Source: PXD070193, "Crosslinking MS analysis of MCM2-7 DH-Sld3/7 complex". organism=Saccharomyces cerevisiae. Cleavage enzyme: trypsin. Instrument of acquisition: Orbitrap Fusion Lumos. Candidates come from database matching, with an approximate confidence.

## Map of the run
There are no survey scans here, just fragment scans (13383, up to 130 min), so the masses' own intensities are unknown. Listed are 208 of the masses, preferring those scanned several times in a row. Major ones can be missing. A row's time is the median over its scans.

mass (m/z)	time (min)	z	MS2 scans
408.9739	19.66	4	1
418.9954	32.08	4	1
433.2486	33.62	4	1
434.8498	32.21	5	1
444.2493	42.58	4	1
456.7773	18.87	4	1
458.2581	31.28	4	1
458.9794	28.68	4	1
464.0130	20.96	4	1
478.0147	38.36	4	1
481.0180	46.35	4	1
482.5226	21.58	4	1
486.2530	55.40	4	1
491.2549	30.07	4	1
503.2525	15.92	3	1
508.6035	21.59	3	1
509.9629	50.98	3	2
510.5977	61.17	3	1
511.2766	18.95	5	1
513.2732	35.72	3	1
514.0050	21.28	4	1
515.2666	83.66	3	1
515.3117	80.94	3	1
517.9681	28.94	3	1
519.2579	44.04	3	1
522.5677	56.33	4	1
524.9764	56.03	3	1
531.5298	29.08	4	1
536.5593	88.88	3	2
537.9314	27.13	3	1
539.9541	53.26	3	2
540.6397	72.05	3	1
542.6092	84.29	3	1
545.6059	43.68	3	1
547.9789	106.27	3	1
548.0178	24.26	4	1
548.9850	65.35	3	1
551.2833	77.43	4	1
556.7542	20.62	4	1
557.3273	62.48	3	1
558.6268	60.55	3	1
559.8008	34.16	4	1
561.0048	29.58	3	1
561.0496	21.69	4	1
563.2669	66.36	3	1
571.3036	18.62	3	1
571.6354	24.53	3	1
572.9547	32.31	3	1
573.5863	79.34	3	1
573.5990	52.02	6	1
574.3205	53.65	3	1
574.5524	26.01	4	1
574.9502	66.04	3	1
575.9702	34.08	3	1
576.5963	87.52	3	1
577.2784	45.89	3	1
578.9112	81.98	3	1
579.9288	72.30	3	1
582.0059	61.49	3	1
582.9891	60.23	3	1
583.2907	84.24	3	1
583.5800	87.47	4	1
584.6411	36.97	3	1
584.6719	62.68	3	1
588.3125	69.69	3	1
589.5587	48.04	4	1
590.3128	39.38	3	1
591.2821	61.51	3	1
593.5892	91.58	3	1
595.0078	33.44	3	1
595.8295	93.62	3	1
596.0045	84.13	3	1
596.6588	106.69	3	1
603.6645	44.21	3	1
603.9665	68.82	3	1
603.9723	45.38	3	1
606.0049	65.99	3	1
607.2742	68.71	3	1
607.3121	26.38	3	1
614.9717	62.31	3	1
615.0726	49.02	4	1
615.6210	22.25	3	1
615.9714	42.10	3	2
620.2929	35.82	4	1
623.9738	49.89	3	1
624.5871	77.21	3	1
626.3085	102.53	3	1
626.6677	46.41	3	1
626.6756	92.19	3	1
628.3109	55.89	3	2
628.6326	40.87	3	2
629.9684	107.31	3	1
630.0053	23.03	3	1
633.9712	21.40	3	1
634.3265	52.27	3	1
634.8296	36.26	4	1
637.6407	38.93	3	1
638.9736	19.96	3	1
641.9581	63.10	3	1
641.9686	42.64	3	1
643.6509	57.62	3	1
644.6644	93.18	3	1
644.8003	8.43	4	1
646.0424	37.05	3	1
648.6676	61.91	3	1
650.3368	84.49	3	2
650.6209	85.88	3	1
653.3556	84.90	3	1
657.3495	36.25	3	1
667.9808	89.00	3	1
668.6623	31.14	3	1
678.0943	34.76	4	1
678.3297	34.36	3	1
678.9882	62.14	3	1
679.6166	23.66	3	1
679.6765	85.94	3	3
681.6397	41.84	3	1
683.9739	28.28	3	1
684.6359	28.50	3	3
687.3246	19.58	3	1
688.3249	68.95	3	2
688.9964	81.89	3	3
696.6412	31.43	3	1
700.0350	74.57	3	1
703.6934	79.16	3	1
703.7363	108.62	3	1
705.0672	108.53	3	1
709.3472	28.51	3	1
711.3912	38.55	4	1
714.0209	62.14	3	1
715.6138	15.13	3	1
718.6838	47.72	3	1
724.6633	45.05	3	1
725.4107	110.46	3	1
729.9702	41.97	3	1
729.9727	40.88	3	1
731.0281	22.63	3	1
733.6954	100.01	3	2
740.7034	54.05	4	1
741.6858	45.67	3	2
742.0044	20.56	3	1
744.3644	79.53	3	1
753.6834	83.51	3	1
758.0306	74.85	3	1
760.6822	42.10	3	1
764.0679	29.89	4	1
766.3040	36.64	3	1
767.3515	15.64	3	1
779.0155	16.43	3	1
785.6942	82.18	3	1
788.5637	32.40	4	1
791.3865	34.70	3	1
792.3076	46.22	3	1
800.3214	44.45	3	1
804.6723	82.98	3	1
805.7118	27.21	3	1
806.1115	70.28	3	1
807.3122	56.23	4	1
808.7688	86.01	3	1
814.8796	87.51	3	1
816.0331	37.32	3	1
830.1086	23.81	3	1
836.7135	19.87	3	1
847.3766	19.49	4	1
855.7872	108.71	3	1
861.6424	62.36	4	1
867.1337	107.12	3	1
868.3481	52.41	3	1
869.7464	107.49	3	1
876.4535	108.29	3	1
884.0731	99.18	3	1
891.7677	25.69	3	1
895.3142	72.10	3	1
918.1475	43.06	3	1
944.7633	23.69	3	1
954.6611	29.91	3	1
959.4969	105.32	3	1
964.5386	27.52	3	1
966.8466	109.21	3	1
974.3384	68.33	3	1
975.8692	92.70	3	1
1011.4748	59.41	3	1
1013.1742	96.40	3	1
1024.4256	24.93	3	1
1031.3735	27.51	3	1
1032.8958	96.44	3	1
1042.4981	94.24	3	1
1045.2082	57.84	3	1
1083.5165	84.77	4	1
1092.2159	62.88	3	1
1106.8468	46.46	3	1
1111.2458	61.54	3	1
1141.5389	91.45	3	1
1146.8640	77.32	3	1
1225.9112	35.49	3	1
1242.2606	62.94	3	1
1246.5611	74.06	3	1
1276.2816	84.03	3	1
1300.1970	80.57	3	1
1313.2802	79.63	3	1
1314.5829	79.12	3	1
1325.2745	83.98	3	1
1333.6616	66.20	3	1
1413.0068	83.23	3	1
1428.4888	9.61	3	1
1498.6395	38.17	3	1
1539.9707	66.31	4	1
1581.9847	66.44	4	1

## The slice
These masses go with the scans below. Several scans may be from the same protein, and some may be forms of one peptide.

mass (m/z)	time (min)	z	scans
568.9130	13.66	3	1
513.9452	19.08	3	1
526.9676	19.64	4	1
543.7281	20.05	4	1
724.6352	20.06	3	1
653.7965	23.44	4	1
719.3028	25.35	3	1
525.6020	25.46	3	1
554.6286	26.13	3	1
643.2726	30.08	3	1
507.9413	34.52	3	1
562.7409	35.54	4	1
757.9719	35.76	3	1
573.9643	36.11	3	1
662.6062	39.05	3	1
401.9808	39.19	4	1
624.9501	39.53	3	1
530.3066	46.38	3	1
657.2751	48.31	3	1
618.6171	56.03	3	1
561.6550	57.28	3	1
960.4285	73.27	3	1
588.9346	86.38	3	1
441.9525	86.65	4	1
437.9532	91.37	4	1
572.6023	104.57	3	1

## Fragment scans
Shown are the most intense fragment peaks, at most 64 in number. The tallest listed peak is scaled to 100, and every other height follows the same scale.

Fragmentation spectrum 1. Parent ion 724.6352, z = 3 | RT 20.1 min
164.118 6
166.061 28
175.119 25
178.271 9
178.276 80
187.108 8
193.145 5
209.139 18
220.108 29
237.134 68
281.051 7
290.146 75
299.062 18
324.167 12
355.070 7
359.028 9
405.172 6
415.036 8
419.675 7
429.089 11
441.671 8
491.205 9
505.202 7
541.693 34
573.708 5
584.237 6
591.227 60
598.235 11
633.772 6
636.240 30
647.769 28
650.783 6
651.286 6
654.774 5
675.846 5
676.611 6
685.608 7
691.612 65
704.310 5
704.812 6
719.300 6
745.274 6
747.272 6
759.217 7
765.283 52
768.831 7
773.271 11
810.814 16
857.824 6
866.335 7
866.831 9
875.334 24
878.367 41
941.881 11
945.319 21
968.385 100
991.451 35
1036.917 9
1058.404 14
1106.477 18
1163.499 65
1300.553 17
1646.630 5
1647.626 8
Best match: VHK(cm)EC(cam)C(cam)HGDLLEC(cam)ADDR, 0.75
From: Albumin (ALB, P02769, Bos taurus), a common contaminant, if the peptide is right
Ions assigned:
  175.12 y1
  209.14 a2
  237.13 b2
  290.15 y2
  324.17 internal HK(cm)
  405.17 y3
  505.20 b7++
  591.23 b9++
  636.24 y5
  647.77 b10++
  650.78 y11++
  651.29 y11++ isotope
  691.61 y16+++
  704.31 b11++
  704.81 b11++ isotope
  747.27 y6-H2O
  765.28 y6
  768.83 b12++
  810.81 y13++
  866.34 y14-H2O++
  866.83 y14-H2O++ isotope
  875.33 y14++
  878.37 y7
  941.88 b15++
  968.39 y15++
  991.45 y8
  1036.92 y16++
  1106.48 y9
  1163.50 y10
  1300.55 y11

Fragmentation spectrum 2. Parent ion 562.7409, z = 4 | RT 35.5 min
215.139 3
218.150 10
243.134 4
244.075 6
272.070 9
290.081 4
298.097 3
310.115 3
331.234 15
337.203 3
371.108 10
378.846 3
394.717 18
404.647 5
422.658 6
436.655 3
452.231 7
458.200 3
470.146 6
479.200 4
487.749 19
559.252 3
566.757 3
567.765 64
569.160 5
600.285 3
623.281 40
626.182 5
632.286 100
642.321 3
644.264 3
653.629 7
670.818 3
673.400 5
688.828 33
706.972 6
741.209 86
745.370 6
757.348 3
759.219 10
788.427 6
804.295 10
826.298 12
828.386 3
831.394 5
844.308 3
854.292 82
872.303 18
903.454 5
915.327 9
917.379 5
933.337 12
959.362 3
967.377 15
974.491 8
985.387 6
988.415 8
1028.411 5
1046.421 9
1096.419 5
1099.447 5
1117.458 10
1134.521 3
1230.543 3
Best match: EC(cam)C(cam)HGDLLEC(cam)ADDRADLAK, 0.99
From: Albumin (ALB, P02769, Bos taurus), a common contaminant
Ions assigned:
  215.14 internal LE-CO
  218.15 y2
  243.13 internal LE
  272.07 b2-H2O
  290.08 b2
  298.10 internal C(cam)H
  310.12 internal HGD
  331.23 y3
  337.20 y6++
  371.11 b6-H2O++
  378.85 y10+++
  394.72 y7++
  436.66 b7++
  452.23 y8++
  458.20 internal ADDR
  470.15 internal C(cam)HGD
  487.75 y9++
  559.25 y10-NH3++
  567.77 y10++
  569.16 b4-H2O
  600.29 y16+++
  623.28 y11-H2O++
  626.18 b5-H2O
  632.29 y11++
  653.63 y17+++
  673.40 y6
  688.83 y12++
  706.97 y18+++
  741.21 b6-H2O
  745.37 y13++
  759.22 b6
  788.43 y7
  831.39 y15++
  844.31 a7
  854.29 b7-H2O
  872.30 b7
  903.45 y8
  959.36 b16++
  967.38 b8-H2O
  974.49 y9
  985.39 b8
  1096.42 b9-H2O
  1134.52 y10

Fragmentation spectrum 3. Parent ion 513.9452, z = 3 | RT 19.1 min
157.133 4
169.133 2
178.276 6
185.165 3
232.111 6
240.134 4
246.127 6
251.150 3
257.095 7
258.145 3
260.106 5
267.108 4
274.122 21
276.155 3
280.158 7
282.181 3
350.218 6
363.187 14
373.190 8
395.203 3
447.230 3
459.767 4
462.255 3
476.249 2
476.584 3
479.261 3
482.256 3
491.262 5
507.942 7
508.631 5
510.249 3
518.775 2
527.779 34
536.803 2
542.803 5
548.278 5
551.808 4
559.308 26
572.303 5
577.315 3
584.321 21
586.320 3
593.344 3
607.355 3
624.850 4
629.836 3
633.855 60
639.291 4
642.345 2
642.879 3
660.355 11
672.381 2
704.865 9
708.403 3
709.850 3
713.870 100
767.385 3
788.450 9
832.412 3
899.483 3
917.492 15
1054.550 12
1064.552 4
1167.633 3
Best match: LC(cam)VLHEKTPVSEK, 0.99
From: Albumin (ALB, P02769, Bos taurus), a common contaminant
Ions assigned:
  232.11 internal C(cam)V-CO
  246.13 a2
  251.15 internal LH
  258.15 y2-H2O
  260.11 internal C(cam)V
  267.11 internal HE
  274.12 b2
  276.16 y2
  280.16 y5++
  350.22 internal VLH
  363.19 y3
  373.19 b3
  395.20 internal HEK
  462.26 y4
  476.25 y12+++
  476.58 y12+++ isotope
  479.26 internal VLHE
  482.26 b8-H2O++
  491.26 b8++
  507.94 precursor-H2O+++
  510.25 internal C(cam)VLH
  518.78 y9-H2O++
  527.78 y9++
  559.31 y5
  584.32 y10++
  624.85 y11-H2O++
  633.86 y11++
  642.35 y6-H2O
  660.36 y6
  704.87 y12-H2O++
  713.87 y12++
  788.45 y7
  899.48 y8-H2O
  917.49 y8
  1054.55 y9
  1167.63 y10

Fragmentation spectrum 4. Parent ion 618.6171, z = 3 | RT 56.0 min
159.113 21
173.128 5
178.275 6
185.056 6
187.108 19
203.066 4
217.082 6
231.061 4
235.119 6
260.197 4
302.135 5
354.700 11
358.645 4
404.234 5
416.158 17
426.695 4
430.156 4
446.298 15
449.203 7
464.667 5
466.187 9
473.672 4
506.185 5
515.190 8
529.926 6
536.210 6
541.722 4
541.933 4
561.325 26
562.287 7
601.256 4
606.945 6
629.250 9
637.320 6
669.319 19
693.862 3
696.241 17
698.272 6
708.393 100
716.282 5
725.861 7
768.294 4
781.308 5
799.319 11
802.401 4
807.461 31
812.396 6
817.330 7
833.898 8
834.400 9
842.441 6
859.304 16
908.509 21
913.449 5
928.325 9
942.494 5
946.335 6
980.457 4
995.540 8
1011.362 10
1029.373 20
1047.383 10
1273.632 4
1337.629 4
Best match: DDPHAC(cam)YSTVFDK(cm)LK, 0.65; DDPHAC(cam)YSTVFDKLK(cm), 0.05
From: Albumin (ALB, P02769, Bos taurus), a common contaminant, if the peptide is right
Ions assigned for the leading candidate:
  203.07 a2
  231.06 b2
  235.12 internal PH
  260.20 y2
  302.14 internal DK(cm)
  354.70 y5++
  404.23 y6++
  430.16 b7++
  446.30 y3
  449.20 internal FDK(cm)
  464.67 b8-H2O++
  466.19 internal PHAC(cam)
  473.67 b8++
  515.19 b9-H2O++
  536.21 b5
  541.93 y13+++
  561.33 y4
  562.29 internal FDK(cm)L
  629.25 internal PHAC(cam)Y
  696.24 b6
  708.39 y5
  716.28 internal PHAC(cam)YS
  807.46 y6
  812.40 y13++
  859.30 b7
  908.51 y7
  928.33 b8-H2O
  946.34 b8
  995.54 y8
  1029.37 b9-H2O
  1047.38 b9

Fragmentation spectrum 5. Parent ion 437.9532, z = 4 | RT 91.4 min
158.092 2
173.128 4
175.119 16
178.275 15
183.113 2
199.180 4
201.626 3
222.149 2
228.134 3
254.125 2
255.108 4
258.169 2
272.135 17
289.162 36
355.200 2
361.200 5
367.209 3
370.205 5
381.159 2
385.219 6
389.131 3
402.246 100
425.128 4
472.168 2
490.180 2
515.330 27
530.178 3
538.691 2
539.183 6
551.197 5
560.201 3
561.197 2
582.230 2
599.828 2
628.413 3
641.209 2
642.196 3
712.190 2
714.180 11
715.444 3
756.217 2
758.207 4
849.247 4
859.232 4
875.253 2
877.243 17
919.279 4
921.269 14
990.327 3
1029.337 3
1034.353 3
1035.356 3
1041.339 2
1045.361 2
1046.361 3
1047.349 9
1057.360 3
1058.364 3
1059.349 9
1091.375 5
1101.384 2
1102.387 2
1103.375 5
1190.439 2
Best match: MPC(cam)TEDYLSLILNR + an aluminium ion in place of three protons (+23.958 Da) (site open), 0.90
From: Albumin (ALB, P02769, Bos taurus), a common contaminant
Ions assigned:
  158.09 y1-NH3
  175.12 y1
  201.63 y3++
  228.13 internal LN
  258.17 y4++
  272.14 y2-NH3
  289.16 y2
  385.22 y3-NH3
  389.13 b3
  402.25 y3
  472.17 b4-H2O
  490.18 b4
  515.33 y4
  628.41 y5
  715.44 y6
  758.21 b6
  921.27 b7
  1034.35 b8
  1035.36 b8 isotope
  1103.38 b9-H2O

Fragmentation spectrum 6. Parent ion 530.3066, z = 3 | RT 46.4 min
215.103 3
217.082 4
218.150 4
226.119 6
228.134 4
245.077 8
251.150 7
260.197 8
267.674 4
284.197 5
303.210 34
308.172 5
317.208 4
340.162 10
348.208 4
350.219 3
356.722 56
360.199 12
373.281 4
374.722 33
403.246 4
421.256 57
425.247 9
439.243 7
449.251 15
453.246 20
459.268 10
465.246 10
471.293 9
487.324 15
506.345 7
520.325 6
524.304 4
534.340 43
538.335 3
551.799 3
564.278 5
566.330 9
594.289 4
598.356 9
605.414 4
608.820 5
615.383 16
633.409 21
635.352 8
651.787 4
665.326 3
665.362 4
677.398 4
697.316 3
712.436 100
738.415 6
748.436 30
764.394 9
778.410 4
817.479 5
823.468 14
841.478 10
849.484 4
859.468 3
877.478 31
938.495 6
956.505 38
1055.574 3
Best match: LK(ac)HLVDEPQNLIK, 0.80; (ac)-LKHLVDEPQNLIK, 0.10
From: Albumin (ALB, P02769, Bos taurus), a common contaminant
Ions assigned for the leading candidate:
  215.10 internal VD
  217.08 internal DE-CO
  226.12 internal PQ
  228.13 internal NL
  245.08 internal DE
  251.15 internal HL
  260.20 y2
  267.67 b4++
  284.20 b2
  308.17 internal K(ac)H
  317.21 b5++
  340.16 internal PQN
  348.21 y6-NH3++
  350.22 internal HLV
  356.72 y6++
  373.28 y3
  374.72 b6++
  403.25 b3-H2O
  421.26 b3
  439.24 b7++
  453.25 internal PQNL
  465.25 internal HLVD
  487.32 y4
  506.35 a4
  520.33 internal K(ac)HLV
  524.30 precursor-H2O+++
  534.34 b4
  551.80 b9++
  566.33 internal PQNLI
  598.36 y5-NH3
  605.41 a5
  608.82 b10++
  615.38 y5
  633.41 b5
  665.36 b11++
  712.44 y6
  738.42 y12++
  748.44 b6
  823.47 y7-H2O
  841.48 y7
  849.48 a7
  859.47 b7-H2O
  877.48 b7
  938.50 y8-H2O
  956.51 y8
  1055.57 y9

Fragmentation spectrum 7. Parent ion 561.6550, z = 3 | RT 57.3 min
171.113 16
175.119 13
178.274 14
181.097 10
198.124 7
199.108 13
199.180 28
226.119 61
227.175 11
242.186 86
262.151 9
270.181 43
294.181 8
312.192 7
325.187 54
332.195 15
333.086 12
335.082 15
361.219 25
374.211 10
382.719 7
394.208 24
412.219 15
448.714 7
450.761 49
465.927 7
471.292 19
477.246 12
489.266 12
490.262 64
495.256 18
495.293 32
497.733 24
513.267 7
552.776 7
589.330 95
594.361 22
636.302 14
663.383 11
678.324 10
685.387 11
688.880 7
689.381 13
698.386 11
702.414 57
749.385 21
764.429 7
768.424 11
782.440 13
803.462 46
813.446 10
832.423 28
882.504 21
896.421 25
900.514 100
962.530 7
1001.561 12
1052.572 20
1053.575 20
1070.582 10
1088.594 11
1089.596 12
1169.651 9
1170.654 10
Best match: K(ac)VPQVSTPTLVEVSR isolated at M+1, 0.65; (ac)-KVPQVSTPTLVEVSR isolated at M+1, 0.30
From: Albumin (ALB, P02769, Bos taurus), a common contaminant
Ions assigned for the leading candidate:
  171.11 internal TP-CO
  175.12 y1
  181.10 internal TP-H2O
  198.12 internal PQ-CO
  199.11 internal TP
  226.12 internal PQ
  242.19 a2
  262.15 y2
  270.18 b2
  294.18 internal PTL-H2O
  312.19 internal PTL
  325.19 internal VPQ
  332.20 b6-H2O++
  361.22 y3
  382.72 b7-H2O++
  412.22 internal PQVS
  450.76 y8++
  490.26 y4
  495.29 b4
  513.27 internal PQVST
  589.33 y5
  594.36 b5
  663.38 b6-H2O
  685.39 y6-NH3
  702.41 y6
  764.43 b7-H2O
  782.44 b7
  803.46 y7
  882.50 y8-H2O
  900.51 y8
  962.53 b9-H2O
  1001.56 y9
  1070.58 y10-H2O
  1088.59 y10
  1089.60 y10 isotope
  1169.65 y11-H2O
  1170.65 y11-H2O isotope

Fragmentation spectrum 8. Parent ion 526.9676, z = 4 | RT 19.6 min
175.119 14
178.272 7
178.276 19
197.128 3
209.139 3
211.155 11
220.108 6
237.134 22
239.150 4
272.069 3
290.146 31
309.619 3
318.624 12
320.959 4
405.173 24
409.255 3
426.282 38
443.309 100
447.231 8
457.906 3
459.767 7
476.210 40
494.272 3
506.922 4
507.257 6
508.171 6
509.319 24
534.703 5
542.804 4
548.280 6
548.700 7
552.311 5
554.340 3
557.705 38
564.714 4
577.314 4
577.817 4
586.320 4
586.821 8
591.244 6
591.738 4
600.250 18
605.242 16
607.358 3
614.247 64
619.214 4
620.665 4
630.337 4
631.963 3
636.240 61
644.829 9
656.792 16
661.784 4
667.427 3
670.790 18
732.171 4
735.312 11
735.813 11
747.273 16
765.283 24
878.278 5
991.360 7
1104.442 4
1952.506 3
Best match: VHKEC(triox)C(cam)HGDLLEC(cam)ADDR, 0.85
From: Albumin (ALB, P02769, Bos taurus), a common contaminant
Ions assigned:
  175.12 y1
  209.14 a2
  237.13 b2
  290.15 y2
  309.62 y5-H2O++
  318.62 y5++
  405.17 y3
  476.21 y4
  494.27 b4
  548.70 b9-H2O++
  557.71 b9++
  605.24 b10-H2O++
  614.25 b10++
  619.21 y5-NH3
  636.24 y5
  661.78 b11-H2O++
  670.79 b11++
  735.31 b12++
  735.81 b12++ isotope
  747.27 y6-H2O
  765.28 y6

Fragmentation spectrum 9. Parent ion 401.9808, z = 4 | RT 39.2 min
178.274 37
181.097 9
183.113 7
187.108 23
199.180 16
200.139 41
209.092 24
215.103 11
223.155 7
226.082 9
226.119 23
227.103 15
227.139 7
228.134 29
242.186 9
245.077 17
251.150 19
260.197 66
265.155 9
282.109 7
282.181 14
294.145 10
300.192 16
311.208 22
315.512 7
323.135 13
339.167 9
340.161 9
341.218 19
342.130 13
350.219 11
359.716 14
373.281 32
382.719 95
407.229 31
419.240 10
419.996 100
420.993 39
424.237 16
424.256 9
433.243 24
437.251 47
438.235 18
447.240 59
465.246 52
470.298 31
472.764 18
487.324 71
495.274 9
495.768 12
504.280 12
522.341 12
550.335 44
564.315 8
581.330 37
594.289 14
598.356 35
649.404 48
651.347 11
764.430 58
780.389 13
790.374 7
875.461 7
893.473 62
Best match: LK(cm)HLVDEPQNLIK, 0.70
From: Albumin (ALB, P02769, Bos taurus), a common contaminant, if the peptide is right
Ions assigned:
  187.11 internal VD-CO
  200.14 internal NL-CO
  209.09 internal EP-H2O
  215.10 internal VD
  223.16 internal HL-CO
  226.12 internal PQ
  227.10 internal EP
  228.13 internal NL
  242.19 y2-H2O
  245.08 internal DE
  251.15 internal HL
  260.20 y2
  282.18 b2-H2O
  300.19 b2
  340.16 internal PQN
  341.22 internal NLI
  342.13 internal DEP
  350.22 internal HLV
  373.28 y3
  382.72 b6++
  419.24 b3-H2O
  437.25 b3
  438.24 b7-H2O++
  447.24 b7++
  465.25 internal HLVD
  470.30 y4-NH3
  487.32 y4
  495.77 b8++
  522.34 a4
  550.34 b4
  598.36 y5-NH3
  649.40 b5
  764.43 b6
  875.46 b7-H2O
  893.47 b7

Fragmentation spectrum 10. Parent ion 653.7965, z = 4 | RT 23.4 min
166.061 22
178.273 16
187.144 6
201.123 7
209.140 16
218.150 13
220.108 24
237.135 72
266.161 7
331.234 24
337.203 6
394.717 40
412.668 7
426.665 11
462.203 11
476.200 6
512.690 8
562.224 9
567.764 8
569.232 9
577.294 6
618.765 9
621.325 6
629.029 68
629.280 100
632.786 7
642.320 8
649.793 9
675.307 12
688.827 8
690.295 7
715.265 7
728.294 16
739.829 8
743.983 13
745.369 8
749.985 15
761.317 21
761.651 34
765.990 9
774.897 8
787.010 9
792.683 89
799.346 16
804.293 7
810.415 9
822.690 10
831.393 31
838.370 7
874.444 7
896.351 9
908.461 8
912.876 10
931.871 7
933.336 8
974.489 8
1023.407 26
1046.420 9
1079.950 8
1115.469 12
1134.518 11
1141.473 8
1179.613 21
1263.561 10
Against scan 2, this peptide measures about 364.22 Da heavier. Shared peaks include scan 2's y6++, y7++, y9, y10, y10++, y12++, y13++ and y15++. Moved by the same mass, divided by the ion's charge: scan 2's b7++ to 618.77 (b10++ here), b16++ to 1141.47 (b19++ here).
Best match: VHKEC(cam)C(cam)HGDLLEC(cam)ADDRADLAK, 0.99
From: Albumin (ALB, P02769, Bos taurus), a common contaminant
Ions assigned:
  201.12 y2-NH3
  209.14 a2
  218.15 y2
  237.14 b2
  266.16 internal HK
  331.23 y3
  337.20 y6++
  394.72 y7++
  476.20 b7++
  562.22 b9++
  567.76 y10++
  618.77 b10++
  629.03 y21++++
  629.28 y21++++ isotope
  675.31 b11++
  688.83 y12++
  739.83 b12++
  745.37 y13++
  749.99 y19+++
  761.32 b19+++
  761.65 b19+++ isotope
  792.68 y20+++
  822.69 b21+++
  831.39 y15++
  838.37 y21+++
  912.88 b15++
  974.49 y9
  1115.47 y19-H2O++
  1134.52 y10
  1141.47 b19++
  1263.56 y11

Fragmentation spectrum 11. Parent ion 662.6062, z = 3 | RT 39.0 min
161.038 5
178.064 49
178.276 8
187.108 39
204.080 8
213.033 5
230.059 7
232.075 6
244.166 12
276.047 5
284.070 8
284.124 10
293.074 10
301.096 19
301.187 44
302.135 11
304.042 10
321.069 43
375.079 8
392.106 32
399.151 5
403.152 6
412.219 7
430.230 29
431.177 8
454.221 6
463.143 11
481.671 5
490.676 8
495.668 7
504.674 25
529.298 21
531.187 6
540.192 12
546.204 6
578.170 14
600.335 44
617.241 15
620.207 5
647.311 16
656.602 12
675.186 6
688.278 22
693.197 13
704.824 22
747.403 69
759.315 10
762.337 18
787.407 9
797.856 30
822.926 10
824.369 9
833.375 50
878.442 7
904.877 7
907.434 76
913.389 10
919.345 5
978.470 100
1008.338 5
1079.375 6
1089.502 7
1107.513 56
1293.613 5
Best match: C(cam)C(cam)AADDK(cm)EAC(cam)FAVEGPK, 0.75
From: Albumin (ALB, P02769, Bos taurus), a common contaminant, if the peptide is right
Ions assigned:
  204.08 internal C(cam)A-CO
  232.08 internal C(cam)A
  244.17 y2
  284.12 internal EGP
  293.07 a2
  301.19 y3
  302.14 internal DK(cm)
  321.07 b2
  392.11 b3
  412.22 y4-H2O
  430.23 y4
  431.18 internal DK(cm)E
  454.22 y8++
  463.14 b4
  495.67 b8-H2O++
  504.67 b8++
  529.30 y5
  531.19 b9-H2O++
  540.19 b9++
  546.20 internal DDK(cm)E
  578.17 b5
  600.34 y6
  620.21 b10++
  647.31 y11++
  656.60 precursor-H2O+++
  675.19 b6-H2O
  693.20 b6
  704.82 y12++
  747.40 y7
  762.34 y13++
  797.86 y14++
  824.37 y15-H2O++
  833.38 y15++
  904.88 y16-NH3++
  907.43 y8
  913.39 y16++
  978.47 y9
  1008.34 b8
  1079.38 b9
  1089.50 y10-H2O
  1107.51 y10
  1293.61 y11

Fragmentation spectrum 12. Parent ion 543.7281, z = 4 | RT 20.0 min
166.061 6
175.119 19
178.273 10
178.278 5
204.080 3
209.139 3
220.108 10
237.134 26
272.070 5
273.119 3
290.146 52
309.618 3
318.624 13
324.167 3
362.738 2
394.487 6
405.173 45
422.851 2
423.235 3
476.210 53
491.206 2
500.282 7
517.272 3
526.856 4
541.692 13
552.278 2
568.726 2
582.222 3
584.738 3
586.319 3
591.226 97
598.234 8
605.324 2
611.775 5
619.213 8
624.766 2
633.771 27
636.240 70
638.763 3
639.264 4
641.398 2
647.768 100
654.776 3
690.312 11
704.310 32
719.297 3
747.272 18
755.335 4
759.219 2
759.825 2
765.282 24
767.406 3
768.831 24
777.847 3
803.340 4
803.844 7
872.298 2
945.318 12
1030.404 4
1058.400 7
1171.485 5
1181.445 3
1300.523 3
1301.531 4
Compared with scan 8, this peptide measures about 67.04 Da heavier. Shared peaks include that scan's b2, y1, y2, y3, y4, y5, y5++ and y6. Shifted by that mass, divided by the ion's charge: scan 8's b9++ to 591.23, b10++ to 647.77, b11++ to 704.31, b12++ to 768.83.
Best match: VHK(cm)EC(cam)C(cam)HGDLLEC(cam)ADDR, 0.75
From: Albumin (ALB, P02769, Bos taurus), a common contaminant, if the peptide is right
Ions assigned:
  175.12 y1
  209.14 a2
  237.13 b2
  273.12 y2-NH3
  290.15 y2
  309.62 y5-H2O++
  318.62 y5++
  324.17 internal HK(cm)
  394.49 b9+++
  405.17 y3
  423.24 b3
  476.21 y4
  552.28 b4
  582.22 b9-H2O++
  591.23 b9++
  619.21 y5-NH3
  636.24 y5
  638.76 b10-H2O++
  639.26 b10-H2O++ isotope
  647.77 b10++
  704.31 b11++
  747.27 y6-H2O
  759.83 b12-H2O++
  765.28 y6
  768.83 b12++
  1181.45 b9

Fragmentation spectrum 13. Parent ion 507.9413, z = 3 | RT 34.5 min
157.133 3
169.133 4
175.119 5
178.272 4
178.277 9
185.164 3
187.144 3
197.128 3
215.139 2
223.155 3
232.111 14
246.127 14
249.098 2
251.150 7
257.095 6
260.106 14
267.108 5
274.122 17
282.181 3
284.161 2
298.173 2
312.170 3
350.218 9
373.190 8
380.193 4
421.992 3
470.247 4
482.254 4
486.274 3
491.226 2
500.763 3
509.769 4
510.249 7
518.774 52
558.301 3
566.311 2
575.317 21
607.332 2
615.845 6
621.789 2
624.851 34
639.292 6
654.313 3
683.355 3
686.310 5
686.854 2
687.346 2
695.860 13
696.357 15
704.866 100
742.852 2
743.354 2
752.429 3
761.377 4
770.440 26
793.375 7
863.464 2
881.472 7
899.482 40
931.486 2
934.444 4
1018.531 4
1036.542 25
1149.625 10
Compared with scan 3, this peptide measures about 18.01 Da lighter. Shared peaks include scan 3's b2 and b3. Shifted by that mass, divided by the ion's charge: scan 3's b8++ to 482.25, y7 to 770.44, y8 to 899.48, y9 to 1036.54, y9++ to 518.77.
Best match: LC(cam)VLHEKT(-h2o)PVSEK, 0.70; LC(cam)VLHEKTPVS(-h2o)EK, 0.10; LC(cam)VLHEKTPVSE(-h2o)K, 0.10
From: Albumin (ALB, P02769, Bos taurus), a common contaminant
Ions assigned for the leading candidate:
  169.13 internal PV-CO
  197.13 internal PV
  223.16 internal LH-CO
  232.11 internal C(cam)V-CO
  246.13 a2
  249.10 internal HE-H2O
  251.15 internal LH
  260.11 internal C(cam)V
  267.11 internal HE
  274.12 b2
  284.16 internal PVS
  312.17 b5++
  350.22 internal VLH
  373.19 b3
  380.19 internal LHE
  470.25 y12+++
  482.25 b8++
  486.27 b4
  509.77 y9-H2O++
  510.25 internal C(cam)VLH
  518.77 y9++
  566.31 y10-H2O++
  575.32 y10++
  615.85 y11-H2O++
  624.85 y11++
  695.86 y12-H2O++
  696.36 y12-NH3++
  704.87 y12++
  752.43 y7-H2O
  770.44 y7
  881.47 y8-H2O
  899.48 y8
  1018.53 y9-H2O
  1036.54 y9
  1149.63 y10

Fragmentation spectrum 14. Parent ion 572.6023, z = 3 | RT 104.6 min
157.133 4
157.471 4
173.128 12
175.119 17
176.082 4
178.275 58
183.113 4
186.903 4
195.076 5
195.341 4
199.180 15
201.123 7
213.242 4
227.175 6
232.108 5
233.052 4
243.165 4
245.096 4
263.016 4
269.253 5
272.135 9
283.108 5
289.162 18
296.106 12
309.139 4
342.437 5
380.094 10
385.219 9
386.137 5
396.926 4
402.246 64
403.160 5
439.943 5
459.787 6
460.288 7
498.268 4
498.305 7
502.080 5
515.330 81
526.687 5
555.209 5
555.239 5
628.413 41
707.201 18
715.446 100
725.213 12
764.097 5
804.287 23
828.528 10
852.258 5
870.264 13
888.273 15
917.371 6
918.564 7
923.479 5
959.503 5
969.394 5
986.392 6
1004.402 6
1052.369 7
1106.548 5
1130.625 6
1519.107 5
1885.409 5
Against scan 5, this peptide measures about 33.00 Da lighter. Shared peaks include that scan's y1, y2, y3, y4, y5 and y6. Moved by the same mass: that scan's b6 to 725.21, b7 to 888.27.
Best match: MPC(triox)TEDYLSLILNR, 0.85
From: Albumin (ALB, P02769, Bos taurus), a common contaminant
Ions assigned:
  173.13 internal LS-CO
  175.12 y1
  183.11 internal LS-H2O
  199.18 internal LI-CO
  201.12 internal LS
  227.18 internal LI
  272.14 y2-NH3
  289.16 y2
  380.09 b3
  385.22 y3-NH3
  402.25 y3
  498.31 y4-NH3
  515.33 y4
  628.41 y5
  707.20 b6-H2O
  715.45 y6
  725.21 b6
  828.53 y7
  870.26 b7-H2O
  888.27 b7

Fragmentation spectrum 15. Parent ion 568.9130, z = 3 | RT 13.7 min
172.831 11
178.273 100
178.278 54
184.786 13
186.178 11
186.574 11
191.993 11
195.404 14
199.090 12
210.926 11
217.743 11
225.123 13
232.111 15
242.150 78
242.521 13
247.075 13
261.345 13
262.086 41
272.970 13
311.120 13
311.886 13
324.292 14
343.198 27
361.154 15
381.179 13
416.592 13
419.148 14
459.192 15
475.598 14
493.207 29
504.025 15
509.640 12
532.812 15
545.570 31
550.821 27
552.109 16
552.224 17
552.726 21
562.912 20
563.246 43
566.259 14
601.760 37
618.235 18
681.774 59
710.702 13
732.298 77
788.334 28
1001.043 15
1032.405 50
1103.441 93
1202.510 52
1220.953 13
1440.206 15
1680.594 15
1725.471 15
Best match: AK(ac)TC(cam)VADESHAGC(cam)EK, 0.99
From: Albumin (ALB, P02769, Bos taurus), a common contaminant
Ions assigned:
  225.12 b2-NH3
  242.15 b2
  262.09 internal TC(cam)
  343.20 b3
  361.15 internal TC(cam)V
  459.19 y8++
  493.21 y4
  552.22 y10++
  552.73 y10++ isotope
  562.91 precursor-H2O+++
  601.76 y11++
  681.77 y12++
  732.30 y13++
  788.33 y7
  1032.41 y9
  1103.44 y10
  1202.51 y11

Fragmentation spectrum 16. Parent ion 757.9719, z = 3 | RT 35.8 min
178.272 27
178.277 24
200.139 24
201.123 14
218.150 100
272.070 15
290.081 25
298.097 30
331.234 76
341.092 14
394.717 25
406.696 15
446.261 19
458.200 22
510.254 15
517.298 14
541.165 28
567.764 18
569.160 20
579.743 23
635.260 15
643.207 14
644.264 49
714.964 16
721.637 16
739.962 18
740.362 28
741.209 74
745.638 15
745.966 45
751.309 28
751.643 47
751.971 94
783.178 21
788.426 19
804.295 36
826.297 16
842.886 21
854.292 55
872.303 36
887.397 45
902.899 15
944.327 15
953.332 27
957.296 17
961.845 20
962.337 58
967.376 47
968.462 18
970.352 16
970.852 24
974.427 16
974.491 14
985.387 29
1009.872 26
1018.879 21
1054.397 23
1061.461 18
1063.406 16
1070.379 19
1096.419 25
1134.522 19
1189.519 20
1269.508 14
Best match: no confident match

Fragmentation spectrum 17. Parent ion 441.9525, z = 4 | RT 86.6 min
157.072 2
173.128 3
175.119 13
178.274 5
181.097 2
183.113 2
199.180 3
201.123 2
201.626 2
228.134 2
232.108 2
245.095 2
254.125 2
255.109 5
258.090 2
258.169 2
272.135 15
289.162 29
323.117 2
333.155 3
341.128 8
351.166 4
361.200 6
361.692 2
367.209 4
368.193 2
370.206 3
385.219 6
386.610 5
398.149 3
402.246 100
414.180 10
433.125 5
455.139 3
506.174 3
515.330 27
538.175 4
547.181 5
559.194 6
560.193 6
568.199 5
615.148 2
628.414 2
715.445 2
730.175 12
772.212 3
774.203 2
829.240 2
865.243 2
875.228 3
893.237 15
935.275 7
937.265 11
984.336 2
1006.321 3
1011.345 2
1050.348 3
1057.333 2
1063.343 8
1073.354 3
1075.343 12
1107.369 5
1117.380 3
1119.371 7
Against scan 5, this peptide measures about 16.00 Da heavier. Shared peaks include that scan's y1, y2, y3, y3++, y4, y4++, y5 and y6. Moved by the same mass: that scan's b4 to 506.17, b6 to 774.20, b7 to 937.27, b8 to 1050.35.
Best match: M(ox)PC(cam)TEDYLSLILNR with an aluminium ion in place of three protons (+23.958 Da); the site is not settled, 0.80; MP(ox)C(cam)TEDYLSLILNR with an aluminium ion in place of three protons (+23.958 Da) (unlocalised), 0.10
From: Albumin (ALB, P02769, Bos taurus), a common contaminant
Ions assigned for the leading candidate:
  173.13 internal LS-CO
  175.12 y1
  181.10 b2-CH4SO
  183.11 internal LS-H2O
  201.12 internal LS
  201.63 y3++
  228.13 internal LN
  245.10 b2
  258.09 internal PC(cam)
  258.17 y4++
  272.14 y2-NH3
  289.16 y2
  341.13 b3-CH4SO
  385.22 y3-NH3
  402.25 y3
  506.17 b4
  515.33 y4
  628.41 y5
  715.45 y6
  774.20 b6
  937.27 b7
  1050.35 b8
  1119.37 b9-H2O

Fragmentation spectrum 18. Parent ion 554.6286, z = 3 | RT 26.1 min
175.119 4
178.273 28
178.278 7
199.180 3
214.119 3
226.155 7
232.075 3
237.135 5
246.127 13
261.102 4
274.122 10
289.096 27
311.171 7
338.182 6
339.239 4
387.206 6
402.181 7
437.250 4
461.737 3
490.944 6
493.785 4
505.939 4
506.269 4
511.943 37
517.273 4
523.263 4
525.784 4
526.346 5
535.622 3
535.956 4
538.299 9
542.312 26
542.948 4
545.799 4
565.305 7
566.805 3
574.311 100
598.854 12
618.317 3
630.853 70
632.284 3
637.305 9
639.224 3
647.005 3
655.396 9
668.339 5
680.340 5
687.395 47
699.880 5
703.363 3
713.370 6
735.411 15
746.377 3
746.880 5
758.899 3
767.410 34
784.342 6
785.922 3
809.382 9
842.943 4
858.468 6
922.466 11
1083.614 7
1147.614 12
Best match: GAC(cam)LLPKIETM(ox)REK, 0.99
From: Albumin (ALB, P02769, Bos taurus), a common contaminant
Ions assigned:
  226.16 internal PK
  232.08 internal AC(cam)
  246.13 internal C(cam)L-CO
  261.10 a3
  274.12 internal C(cam)L
  289.10 b3
  339.24 internal LPK
  387.21 internal C(cam)LL
  402.18 b4
  461.74 y7++
  493.79 y8-CH4SO++
  511.94 y12+++
  517.27 y8-NH3++
  525.78 y8++
  535.62 y13+++
  535.96 y13+++ isotope
  542.31 y9-CH4SO++
  565.31 y9-H2O++
  574.31 y9++
  598.85 y10-CH4SO++
  630.85 y10++
  655.40 y11-CH4SO++
  680.34 y5
  687.40 y11++
  735.41 y12-CH4SO++
  758.90 y12-NH3++
  767.41 y12++
  809.38 y6
  858.47 y7-CH4SO
  922.47 y7
  1083.61 y9-CH4SO
  1147.61 y9

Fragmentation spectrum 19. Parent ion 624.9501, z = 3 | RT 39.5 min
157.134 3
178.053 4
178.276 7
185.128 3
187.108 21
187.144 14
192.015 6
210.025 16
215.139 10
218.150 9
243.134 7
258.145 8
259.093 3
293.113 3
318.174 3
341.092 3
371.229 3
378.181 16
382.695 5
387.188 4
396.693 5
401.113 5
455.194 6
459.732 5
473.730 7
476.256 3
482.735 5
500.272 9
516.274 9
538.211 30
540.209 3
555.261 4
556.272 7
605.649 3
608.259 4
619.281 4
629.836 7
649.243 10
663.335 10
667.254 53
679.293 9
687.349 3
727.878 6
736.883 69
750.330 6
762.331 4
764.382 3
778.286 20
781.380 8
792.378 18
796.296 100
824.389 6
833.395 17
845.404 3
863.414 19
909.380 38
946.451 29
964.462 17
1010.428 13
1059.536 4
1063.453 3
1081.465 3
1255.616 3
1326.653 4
Best match: LAK(cm)EYEATLEEC(cam)C(cam)AK, 0.70
From: Albumin (ALB, P02769, Bos taurus), a common contaminant, if the peptide is right
Ions assigned:
  157.13 a2
  185.13 b2
  187.14 internal TL-CO
  215.14 internal TL
  218.15 y2
  243.13 internal LE
  258.15 internal AK(cm)
  259.09 internal EE
  293.11 internal EY
  371.23 b3
  378.18 y3
  387.19 internal AK(cm)E
  396.69 b6++
  455.19 y7++
  473.73 b8-H2O++
  482.74 b8++
  500.27 b4
  538.21 y4
  608.26 internal K(cm)EYE
  619.28 precursor-NH3+++
  649.24 y5-H2O
  663.34 b5
  667.25 y5
  764.38 a6
  778.29 y6-H2O
  792.38 b6
  796.30 y6
  845.40 b7-H2O
  863.41 b7
  909.38 y7
  946.45 b8-H2O
  964.46 b8
  1010.43 y8
  1059.54 b9-H2O
  1063.45 y9-H2O
  1081.47 y9

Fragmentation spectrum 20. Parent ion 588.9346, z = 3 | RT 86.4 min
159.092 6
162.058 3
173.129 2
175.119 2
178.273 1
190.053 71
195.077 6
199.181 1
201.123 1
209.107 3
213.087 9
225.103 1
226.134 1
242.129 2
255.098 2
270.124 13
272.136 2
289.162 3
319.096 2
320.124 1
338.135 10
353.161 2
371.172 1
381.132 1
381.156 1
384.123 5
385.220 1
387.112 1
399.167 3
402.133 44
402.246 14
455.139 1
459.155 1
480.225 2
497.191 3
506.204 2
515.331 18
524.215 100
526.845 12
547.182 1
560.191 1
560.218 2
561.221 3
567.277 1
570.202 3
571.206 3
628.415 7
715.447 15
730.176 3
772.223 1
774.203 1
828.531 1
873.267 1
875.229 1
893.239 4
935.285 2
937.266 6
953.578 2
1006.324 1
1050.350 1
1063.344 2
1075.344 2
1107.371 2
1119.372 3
Compared with scan 5, the neutral mass is about 16.00 Da heavier. Recurring here: that scan's y1, y2, y3, y4, y5 and y6. Moved by the same mass: scan 5's b6 to 774.20, b7 to 937.27, b8 to 1050.35.
Best match: M(ox)PC(cam)TEDYLSLILNR with an aluminium ion in place of three protons (+23.958 Da) (unlocalised), 0.85
From: Albumin (ALB, P02769, Bos taurus), a common contaminant
Ions assigned:
  175.12 y1
  272.14 y2-NH3
  289.16 y2
  385.22 y3-NH3
  387.11 b3-H2O
  402.25 y3
  515.33 y4
  628.42 y5
  715.45 y6
  774.20 b6
  828.53 y7
  873.27 b7-CH4SO
  937.27 b7
  1050.35 b8
  1119.37 b9-H2O

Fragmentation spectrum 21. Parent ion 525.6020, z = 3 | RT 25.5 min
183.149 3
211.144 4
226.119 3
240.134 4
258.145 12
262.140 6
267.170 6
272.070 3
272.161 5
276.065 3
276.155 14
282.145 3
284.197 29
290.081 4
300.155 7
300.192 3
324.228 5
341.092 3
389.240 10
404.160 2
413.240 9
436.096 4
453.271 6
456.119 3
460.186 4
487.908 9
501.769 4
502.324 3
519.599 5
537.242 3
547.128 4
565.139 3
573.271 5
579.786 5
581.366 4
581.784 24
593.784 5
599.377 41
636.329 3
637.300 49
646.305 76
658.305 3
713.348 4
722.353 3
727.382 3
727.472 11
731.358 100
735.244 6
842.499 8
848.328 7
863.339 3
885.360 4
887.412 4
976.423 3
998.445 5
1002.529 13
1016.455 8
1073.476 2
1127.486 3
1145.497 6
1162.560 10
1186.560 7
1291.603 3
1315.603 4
Best match: LK(ac)EC(cam)C(cam)DKPLLEK, 0.90
From: Albumin (ALB, P02769, Bos taurus), a common contaminant
Ions assigned:
  183.15 internal PL-CO
  211.14 internal PL
  258.15 y2-H2O
  267.17 b2-NH3
  272.07 internal EC(cam)-H2O
  272.16 internal K(ac)E-CO
  276.07 internal C(cam)D
  276.16 y2
  282.15 internal K(ac)E-H2O
  284.20 b2
  290.08 internal EC(cam)
  300.16 internal K(ac)E
  300.19 y5++
  324.23 internal PLL
  389.24 y3
  404.16 internal C(cam)DK
  413.24 b3
  436.10 internal C(cam)C(cam)D
  453.27 internal PLLE
  460.19 internal K(ac)EC(cam)
  487.91 y11+++
  501.77 y8++
  502.32 y4
  519.60 precursor-H2O+++
  537.24 b8++
  565.14 internal EC(cam)C(cam)D
  573.27 b4
  581.37 y5-H2O
  581.78 y9++
  593.78 b9++
  599.38 y5
  637.30 y10-H2O++
  646.31 y10++
  722.35 y11-H2O++
  727.47 y6
  731.36 y11++
  842.50 y7
  848.33 b6
  976.42 b7
  1002.53 y8
  1073.48 b8
  1162.56 y9
  1186.56 b9
  1291.60 y10

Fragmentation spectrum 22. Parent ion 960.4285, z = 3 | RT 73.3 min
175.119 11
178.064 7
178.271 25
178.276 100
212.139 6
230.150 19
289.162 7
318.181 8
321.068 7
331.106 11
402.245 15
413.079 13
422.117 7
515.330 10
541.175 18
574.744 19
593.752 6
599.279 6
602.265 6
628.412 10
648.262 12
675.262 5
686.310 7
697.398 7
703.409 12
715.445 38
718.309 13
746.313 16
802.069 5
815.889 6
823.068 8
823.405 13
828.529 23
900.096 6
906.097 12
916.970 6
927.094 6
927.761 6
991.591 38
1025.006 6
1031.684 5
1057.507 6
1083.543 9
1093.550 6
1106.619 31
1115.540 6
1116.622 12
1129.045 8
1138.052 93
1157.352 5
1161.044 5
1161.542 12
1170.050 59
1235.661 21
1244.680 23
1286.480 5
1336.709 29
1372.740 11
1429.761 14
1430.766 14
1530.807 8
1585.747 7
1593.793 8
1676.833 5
Relative to scan 14, the neutral mass is about 1163.48 Da heavier. The peaks in common include that scan's y1, y2, y3, y4, y5, y6 and y7.
Best match: C(triox)C(cam)TKPESERM(ox)PC(cam)TEDYLSLILNR, 0.85
From: Albumin (ALB, P02769, Bos taurus), a common contaminant
Ions assigned:
  175.12 y1
  289.16 y2
  402.25 y3
  413.08 b3
  515.33 y4
  541.18 b4
  599.28 internal PESER
  628.41 y5
  715.45 y6
  746.31 internal PESERM(ox)
  823.07 y20+++
  823.41 y20+++ isotope
  828.53 y7
  991.59 y8
  1106.62 y9
  1138.05 y19-CH4SO++
  1161.04 y19-H2O++
  1161.54 y19-NH3++
  1170.05 y19++
  1235.66 y10
  1286.48 b10
  1336.71 y11
  1593.79 y13
  1676.83 y14-CH4SO

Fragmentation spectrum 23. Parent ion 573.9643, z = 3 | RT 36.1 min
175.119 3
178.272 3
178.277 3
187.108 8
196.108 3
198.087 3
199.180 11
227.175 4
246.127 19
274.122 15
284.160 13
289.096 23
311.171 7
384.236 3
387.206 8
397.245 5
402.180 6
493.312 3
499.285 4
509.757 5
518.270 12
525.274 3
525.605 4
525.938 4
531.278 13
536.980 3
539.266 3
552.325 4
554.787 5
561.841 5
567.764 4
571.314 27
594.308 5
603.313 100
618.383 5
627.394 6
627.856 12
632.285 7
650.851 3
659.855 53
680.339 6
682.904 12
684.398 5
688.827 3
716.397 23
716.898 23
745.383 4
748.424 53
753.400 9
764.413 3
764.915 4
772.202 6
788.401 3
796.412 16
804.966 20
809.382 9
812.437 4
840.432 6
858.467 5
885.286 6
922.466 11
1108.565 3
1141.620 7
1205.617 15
Against scan 18, the neutral mass is about 58.01 Da heavier. The peaks in common include scan 18's b3, b4, y5, y6 and y7. Moved by the same mass, divided by the ion's charge: that scan's y8++ to 554.79, y9 to 1205.62, y9++ to 603.31, y10++ to 659.86, y11++ to 716.40.
Best match: GAC(cam)LLPK(cm)IETM(ox)REK, 0.75
From: Albumin (ALB, P02769, Bos taurus), a common contaminant, if the peptide is right
Ions assigned:
  199.18 internal LL-CO
  227.18 internal LL
  246.13 internal C(cam)L-CO
  274.12 internal C(cam)L
  284.16 internal PK(cm)
  289.10 b3
  387.21 internal C(cam)LL
  397.25 internal LPK(cm)
  402.18 b4
  531.28 y12+++
  554.79 y8++
  571.31 y9-CH4SO++
  594.31 b6-H2O
  603.31 y9++
  627.86 y10-CH4SO++
  650.85 y10-H2O++
  659.86 y10++
  680.34 y5
  684.40 y11-CH4SO++
  716.40 y11++
  716.90 y11++ isotope
  745.38 y6-CH4SO
  764.41 y12-CH4SO++
  764.92 y12-CH4SO++ isotope
  796.41 y12++
  809.38 y6
  858.47 y7-CH4SO
  922.47 y7
  1108.57 y8
  1141.62 y9-CH4SO
  1205.62 y9

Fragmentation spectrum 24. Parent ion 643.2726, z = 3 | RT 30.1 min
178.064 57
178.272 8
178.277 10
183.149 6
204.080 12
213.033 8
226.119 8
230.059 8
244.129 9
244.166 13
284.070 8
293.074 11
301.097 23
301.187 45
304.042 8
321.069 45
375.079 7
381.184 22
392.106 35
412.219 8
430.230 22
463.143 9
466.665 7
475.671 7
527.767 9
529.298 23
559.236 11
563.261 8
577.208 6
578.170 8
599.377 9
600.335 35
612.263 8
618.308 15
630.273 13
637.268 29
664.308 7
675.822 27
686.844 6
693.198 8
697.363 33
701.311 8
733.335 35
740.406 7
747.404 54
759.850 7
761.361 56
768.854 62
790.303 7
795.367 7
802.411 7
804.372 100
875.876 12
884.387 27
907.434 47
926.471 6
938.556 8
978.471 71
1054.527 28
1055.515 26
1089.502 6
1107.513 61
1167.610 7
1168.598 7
Best match: C(cam)C(cam)AADDKEAC(cam)FAVEGPK, 0.99
From: Albumin (ALB, P02769, Bos taurus), a common contaminant
Ions assigned:
  244.13 internal DK
  244.17 y2
  293.07 a2
  301.19 y3
  321.07 b2
  392.11 b3
  412.22 y4-H2O
  430.23 y4
  463.14 b4
  466.67 b8-H2O++
  475.67 b8++
  529.30 y5
  578.17 b5
  600.34 y6
  618.31 y11++
  637.27 precursor-H2O+++
  675.82 y12++
  693.20 b6
  733.34 y13++
  747.40 y7
  759.85 y14-H2O++
  768.85 y14++
  795.37 y15-H2O++
  804.37 y15++
  875.88 y16-NH3++
  884.39 y16++
  907.43 y8
  978.47 y9
  1089.50 y10-H2O
  1107.51 y10
Further peaks fit a co-eluting peptide: VRIQENANEIPTGSM(ox)PR, 3+, precursor 643.33. Ions: y5 563.26, y6 664.31, b6 740.41, y7 761.36, b9 1054.53, b10 1167.61

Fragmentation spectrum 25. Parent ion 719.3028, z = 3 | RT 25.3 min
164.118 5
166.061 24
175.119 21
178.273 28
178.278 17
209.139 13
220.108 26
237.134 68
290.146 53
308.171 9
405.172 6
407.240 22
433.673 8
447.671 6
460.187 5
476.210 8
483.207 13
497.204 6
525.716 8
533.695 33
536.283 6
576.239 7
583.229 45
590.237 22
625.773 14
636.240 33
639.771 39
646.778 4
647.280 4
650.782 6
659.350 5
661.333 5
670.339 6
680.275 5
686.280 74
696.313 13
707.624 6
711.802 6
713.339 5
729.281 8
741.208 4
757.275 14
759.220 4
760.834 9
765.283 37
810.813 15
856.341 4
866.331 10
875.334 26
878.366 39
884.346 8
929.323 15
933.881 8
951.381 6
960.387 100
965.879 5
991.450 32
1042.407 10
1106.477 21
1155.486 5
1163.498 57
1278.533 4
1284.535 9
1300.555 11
Relative to scan 8, the neutral mass is about 51.05 Da heavier. Recurring here: that scan's b2, y1, y2, y3, y4, y5 and y6. Moved by the same mass, divided by the ion's charge: that scan's b9++ to 583.23, b10++ to 639.77, b12++ to 760.83.
Best match: VHK(ac)EC(cam)C(cam)HGDLLEC(cam)ADDR, 0.90
From: Albumin (ALB, P02769, Bos taurus), a common contaminant
Ions assigned:
  175.12 y1
  209.14 a2
  237.13 b2
  290.15 y2
  308.17 internal HK(ac)
  405.17 y3
  407.24 b3
  460.19 internal K(ac)EC(cam)
  476.21 y4
  497.20 b7++
  525.72 b8++
  536.28 b4
  583.23 b9++
  636.24 y5
  639.77 b10++
  650.78 y11++
  686.28 y16+++
  696.31 b5
  760.83 b12++
  765.28 y6
  810.81 y13++
  856.34 b6
  866.33 y14-H2O++
  875.33 y14++
  878.37 y7
  933.88 b15++
  951.38 y15-H2O++
  960.39 y15++
  991.45 y8
  1106.48 y9
  1163.50 y10
  1278.53 b10
  1300.56 y11

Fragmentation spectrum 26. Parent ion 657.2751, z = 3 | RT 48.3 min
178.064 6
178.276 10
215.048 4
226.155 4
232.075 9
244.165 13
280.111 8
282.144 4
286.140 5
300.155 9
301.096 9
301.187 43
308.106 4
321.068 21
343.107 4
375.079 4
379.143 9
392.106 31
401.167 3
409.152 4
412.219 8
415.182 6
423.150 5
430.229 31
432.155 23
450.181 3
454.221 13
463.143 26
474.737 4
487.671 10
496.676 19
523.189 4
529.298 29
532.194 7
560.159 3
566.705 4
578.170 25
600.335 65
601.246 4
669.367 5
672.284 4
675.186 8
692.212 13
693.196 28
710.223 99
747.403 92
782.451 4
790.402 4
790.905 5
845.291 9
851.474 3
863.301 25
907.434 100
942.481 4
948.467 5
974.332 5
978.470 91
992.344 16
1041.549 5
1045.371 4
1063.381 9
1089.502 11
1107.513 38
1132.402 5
Compared with scan 24, this peptide measures about 42.01 Da heavier. Shared peaks include that scan's y3, y4, y5, y6, y7, y8, y9 and y10. Shifted by that mass, divided by the ion's charge: scan 24's b8++ to 496.68.
Best match: C(cam)C(cam)AADDK(ac)EAC(cam)FAVEGPK, 0.90
From: Albumin (ALB, P02769, Bos taurus), a common contaminant
Ions assigned:
  226.16 y2-H2O
  232.08 internal C(cam)A
  244.17 y2
  280.11 internal C(cam)F-CO
  282.14 internal K(ac)E-H2O
  286.14 internal DK(ac)
  300.16 internal K(ac)E
  301.19 y3
  308.11 internal C(cam)F
  321.07 b2
  379.14 internal AC(cam)F
  392.11 b3
  401.17 internal DDK(ac)
  412.22 y4-H2O
  415.18 internal DK(ac)E
  423.15 b7-H2O++
  430.23 y4
  432.16 b7++
  450.18 internal AC(cam)FA
  454.22 y8++
  463.14 b4
  487.67 b8-H2O++
  496.68 b8++
  523.19 b9-H2O++
  529.30 y5
  532.19 b9++
  560.16 b5-H2O
  578.17 b5
  600.34 y6
  675.19 b6-H2O
  693.20 b6
  747.40 y7
  845.29 b7-H2O
  863.30 b7
  907.43 y8
  974.33 b8-H2O
  978.47 y9
  992.34 b8
  1045.37 b9-H2O
  1063.38 b9
  1089.50 y10-H2O
  1107.51 y10

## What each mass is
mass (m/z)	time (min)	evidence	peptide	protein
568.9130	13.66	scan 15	AK(ac)TC(cam)VADESHAGC(cam)EK	ALB of Bos taurus, a contaminant
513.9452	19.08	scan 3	LC(cam)VLHEKTPVSEK	ALB of Bos taurus, a contaminant
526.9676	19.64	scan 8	VHKEC(triox)C(cam)HGDLLEC(cam)ADDR	ALB of Bos taurus, a contaminant
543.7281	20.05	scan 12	VHK(cm)EC(cam)C(cam)HGDLLEC(cam)ADDR (uncertain)	ALB of Bos taurus, a contaminant, if the peptide is right
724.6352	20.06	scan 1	VHK(cm)EC(cam)C(cam)HGDLLEC(cam)ADDR (uncertain)	ALB of Bos taurus, a contaminant, if the peptide is right
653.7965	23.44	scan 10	VHKEC(cam)C(cam)HGDLLEC(cam)ADDRADLAK	ALB of Bos taurus, a contaminant
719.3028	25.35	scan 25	VHK(ac)EC(cam)C(cam)HGDLLEC(cam)ADDR	ALB of Bos taurus, a contaminant
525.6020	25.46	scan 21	LK(ac)EC(cam)C(cam)DKPLLEK	ALB of Bos taurus, a contaminant
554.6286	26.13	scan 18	GAC(cam)LLPKIETM(ox)REK	ALB of Bos taurus, a contaminant
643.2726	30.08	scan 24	C(cam)C(cam)AADDKEAC(cam)FAVEGPK	ALB of Bos taurus, a contaminant
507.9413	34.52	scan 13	LC(cam)VLHEKT(-h2o)PVSEK (site uncertain)	ALB of Bos taurus, a contaminant
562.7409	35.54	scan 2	EC(cam)C(cam)HGDLLEC(cam)ADDRADLAK	ALB of Bos taurus, a contaminant
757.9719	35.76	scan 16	unknown	-
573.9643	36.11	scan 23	GAC(cam)LLPK(cm)IETM(ox)REK (uncertain)	ALB of Bos taurus, a contaminant, if the peptide is right
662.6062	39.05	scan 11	C(cam)C(cam)AADDK(cm)EAC(cam)FAVEGPK (uncertain)	ALB of Bos taurus, a contaminant, if the peptide is right
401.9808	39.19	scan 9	LK(cm)HLVDEPQNLIK (uncertain)	ALB of Bos taurus, a contaminant, if the peptide is right
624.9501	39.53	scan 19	LAK(cm)EYEATLEEC(cam)C(cam)AK (uncertain)	ALB of Bos taurus, a contaminant, if the peptide is right
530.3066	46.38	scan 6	LK(ac)HLVDEPQNLIK (site uncertain)	ALB of Bos taurus, a contaminant
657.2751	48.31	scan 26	C(cam)C(cam)AADDK(ac)EAC(cam)FAVEGPK	ALB of Bos taurus, a contaminant
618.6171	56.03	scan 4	DDPHAC(cam)YSTVFDK(cm)LK (uncertain)	ALB of Bos taurus, a contaminant, if the peptide is right
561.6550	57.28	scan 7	K(ac)VPQVSTPTLVEVSR isolated at M+1 (site uncertain)	ALB of Bos taurus, a contaminant
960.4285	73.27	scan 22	C(triox)C(cam)TKPESERM(ox)PC(cam)TEDYLSLILNR	ALB of Bos taurus, a contaminant
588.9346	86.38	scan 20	M(ox)PC(cam)TEDYLSLILNR, carrying an aluminium ion in place of three protons (+23.958 Da) at an undetermined site	ALB of Bos taurus, a contaminant
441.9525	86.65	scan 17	M(ox)PC(cam)TEDYLSLILNR and an aluminium ion in place of three protons (+23.958 Da), position not fixed by the fragments (site uncertain)	ALB of Bos taurus, a contaminant
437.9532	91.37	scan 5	MPC(cam)TEDYLSLILNR and an aluminium ion in place of three protons (+23.958 Da), position not fixed by the fragments	ALB of Bos taurus, a contaminant
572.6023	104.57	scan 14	MPC(triox)TEDYLSLILNR	ALB of Bos taurus, a contaminant

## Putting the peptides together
- Scans 2, 3, 5, 6, 7, 8, 10, 13, 14, 15, 17, 18, 20, 21, 22, 24, 25 and 26: 12 peptides of Albumin (ALB, P02769, Bos taurus), a common contaminant. These scans cover residues 74-88, 198-211, 264-285, 298-309, 400-412, 437-451, 460-495 and 581-597 of its 607 residues. Scans 1, 4, 9, 11, 12, 19 and 23 may belong here too.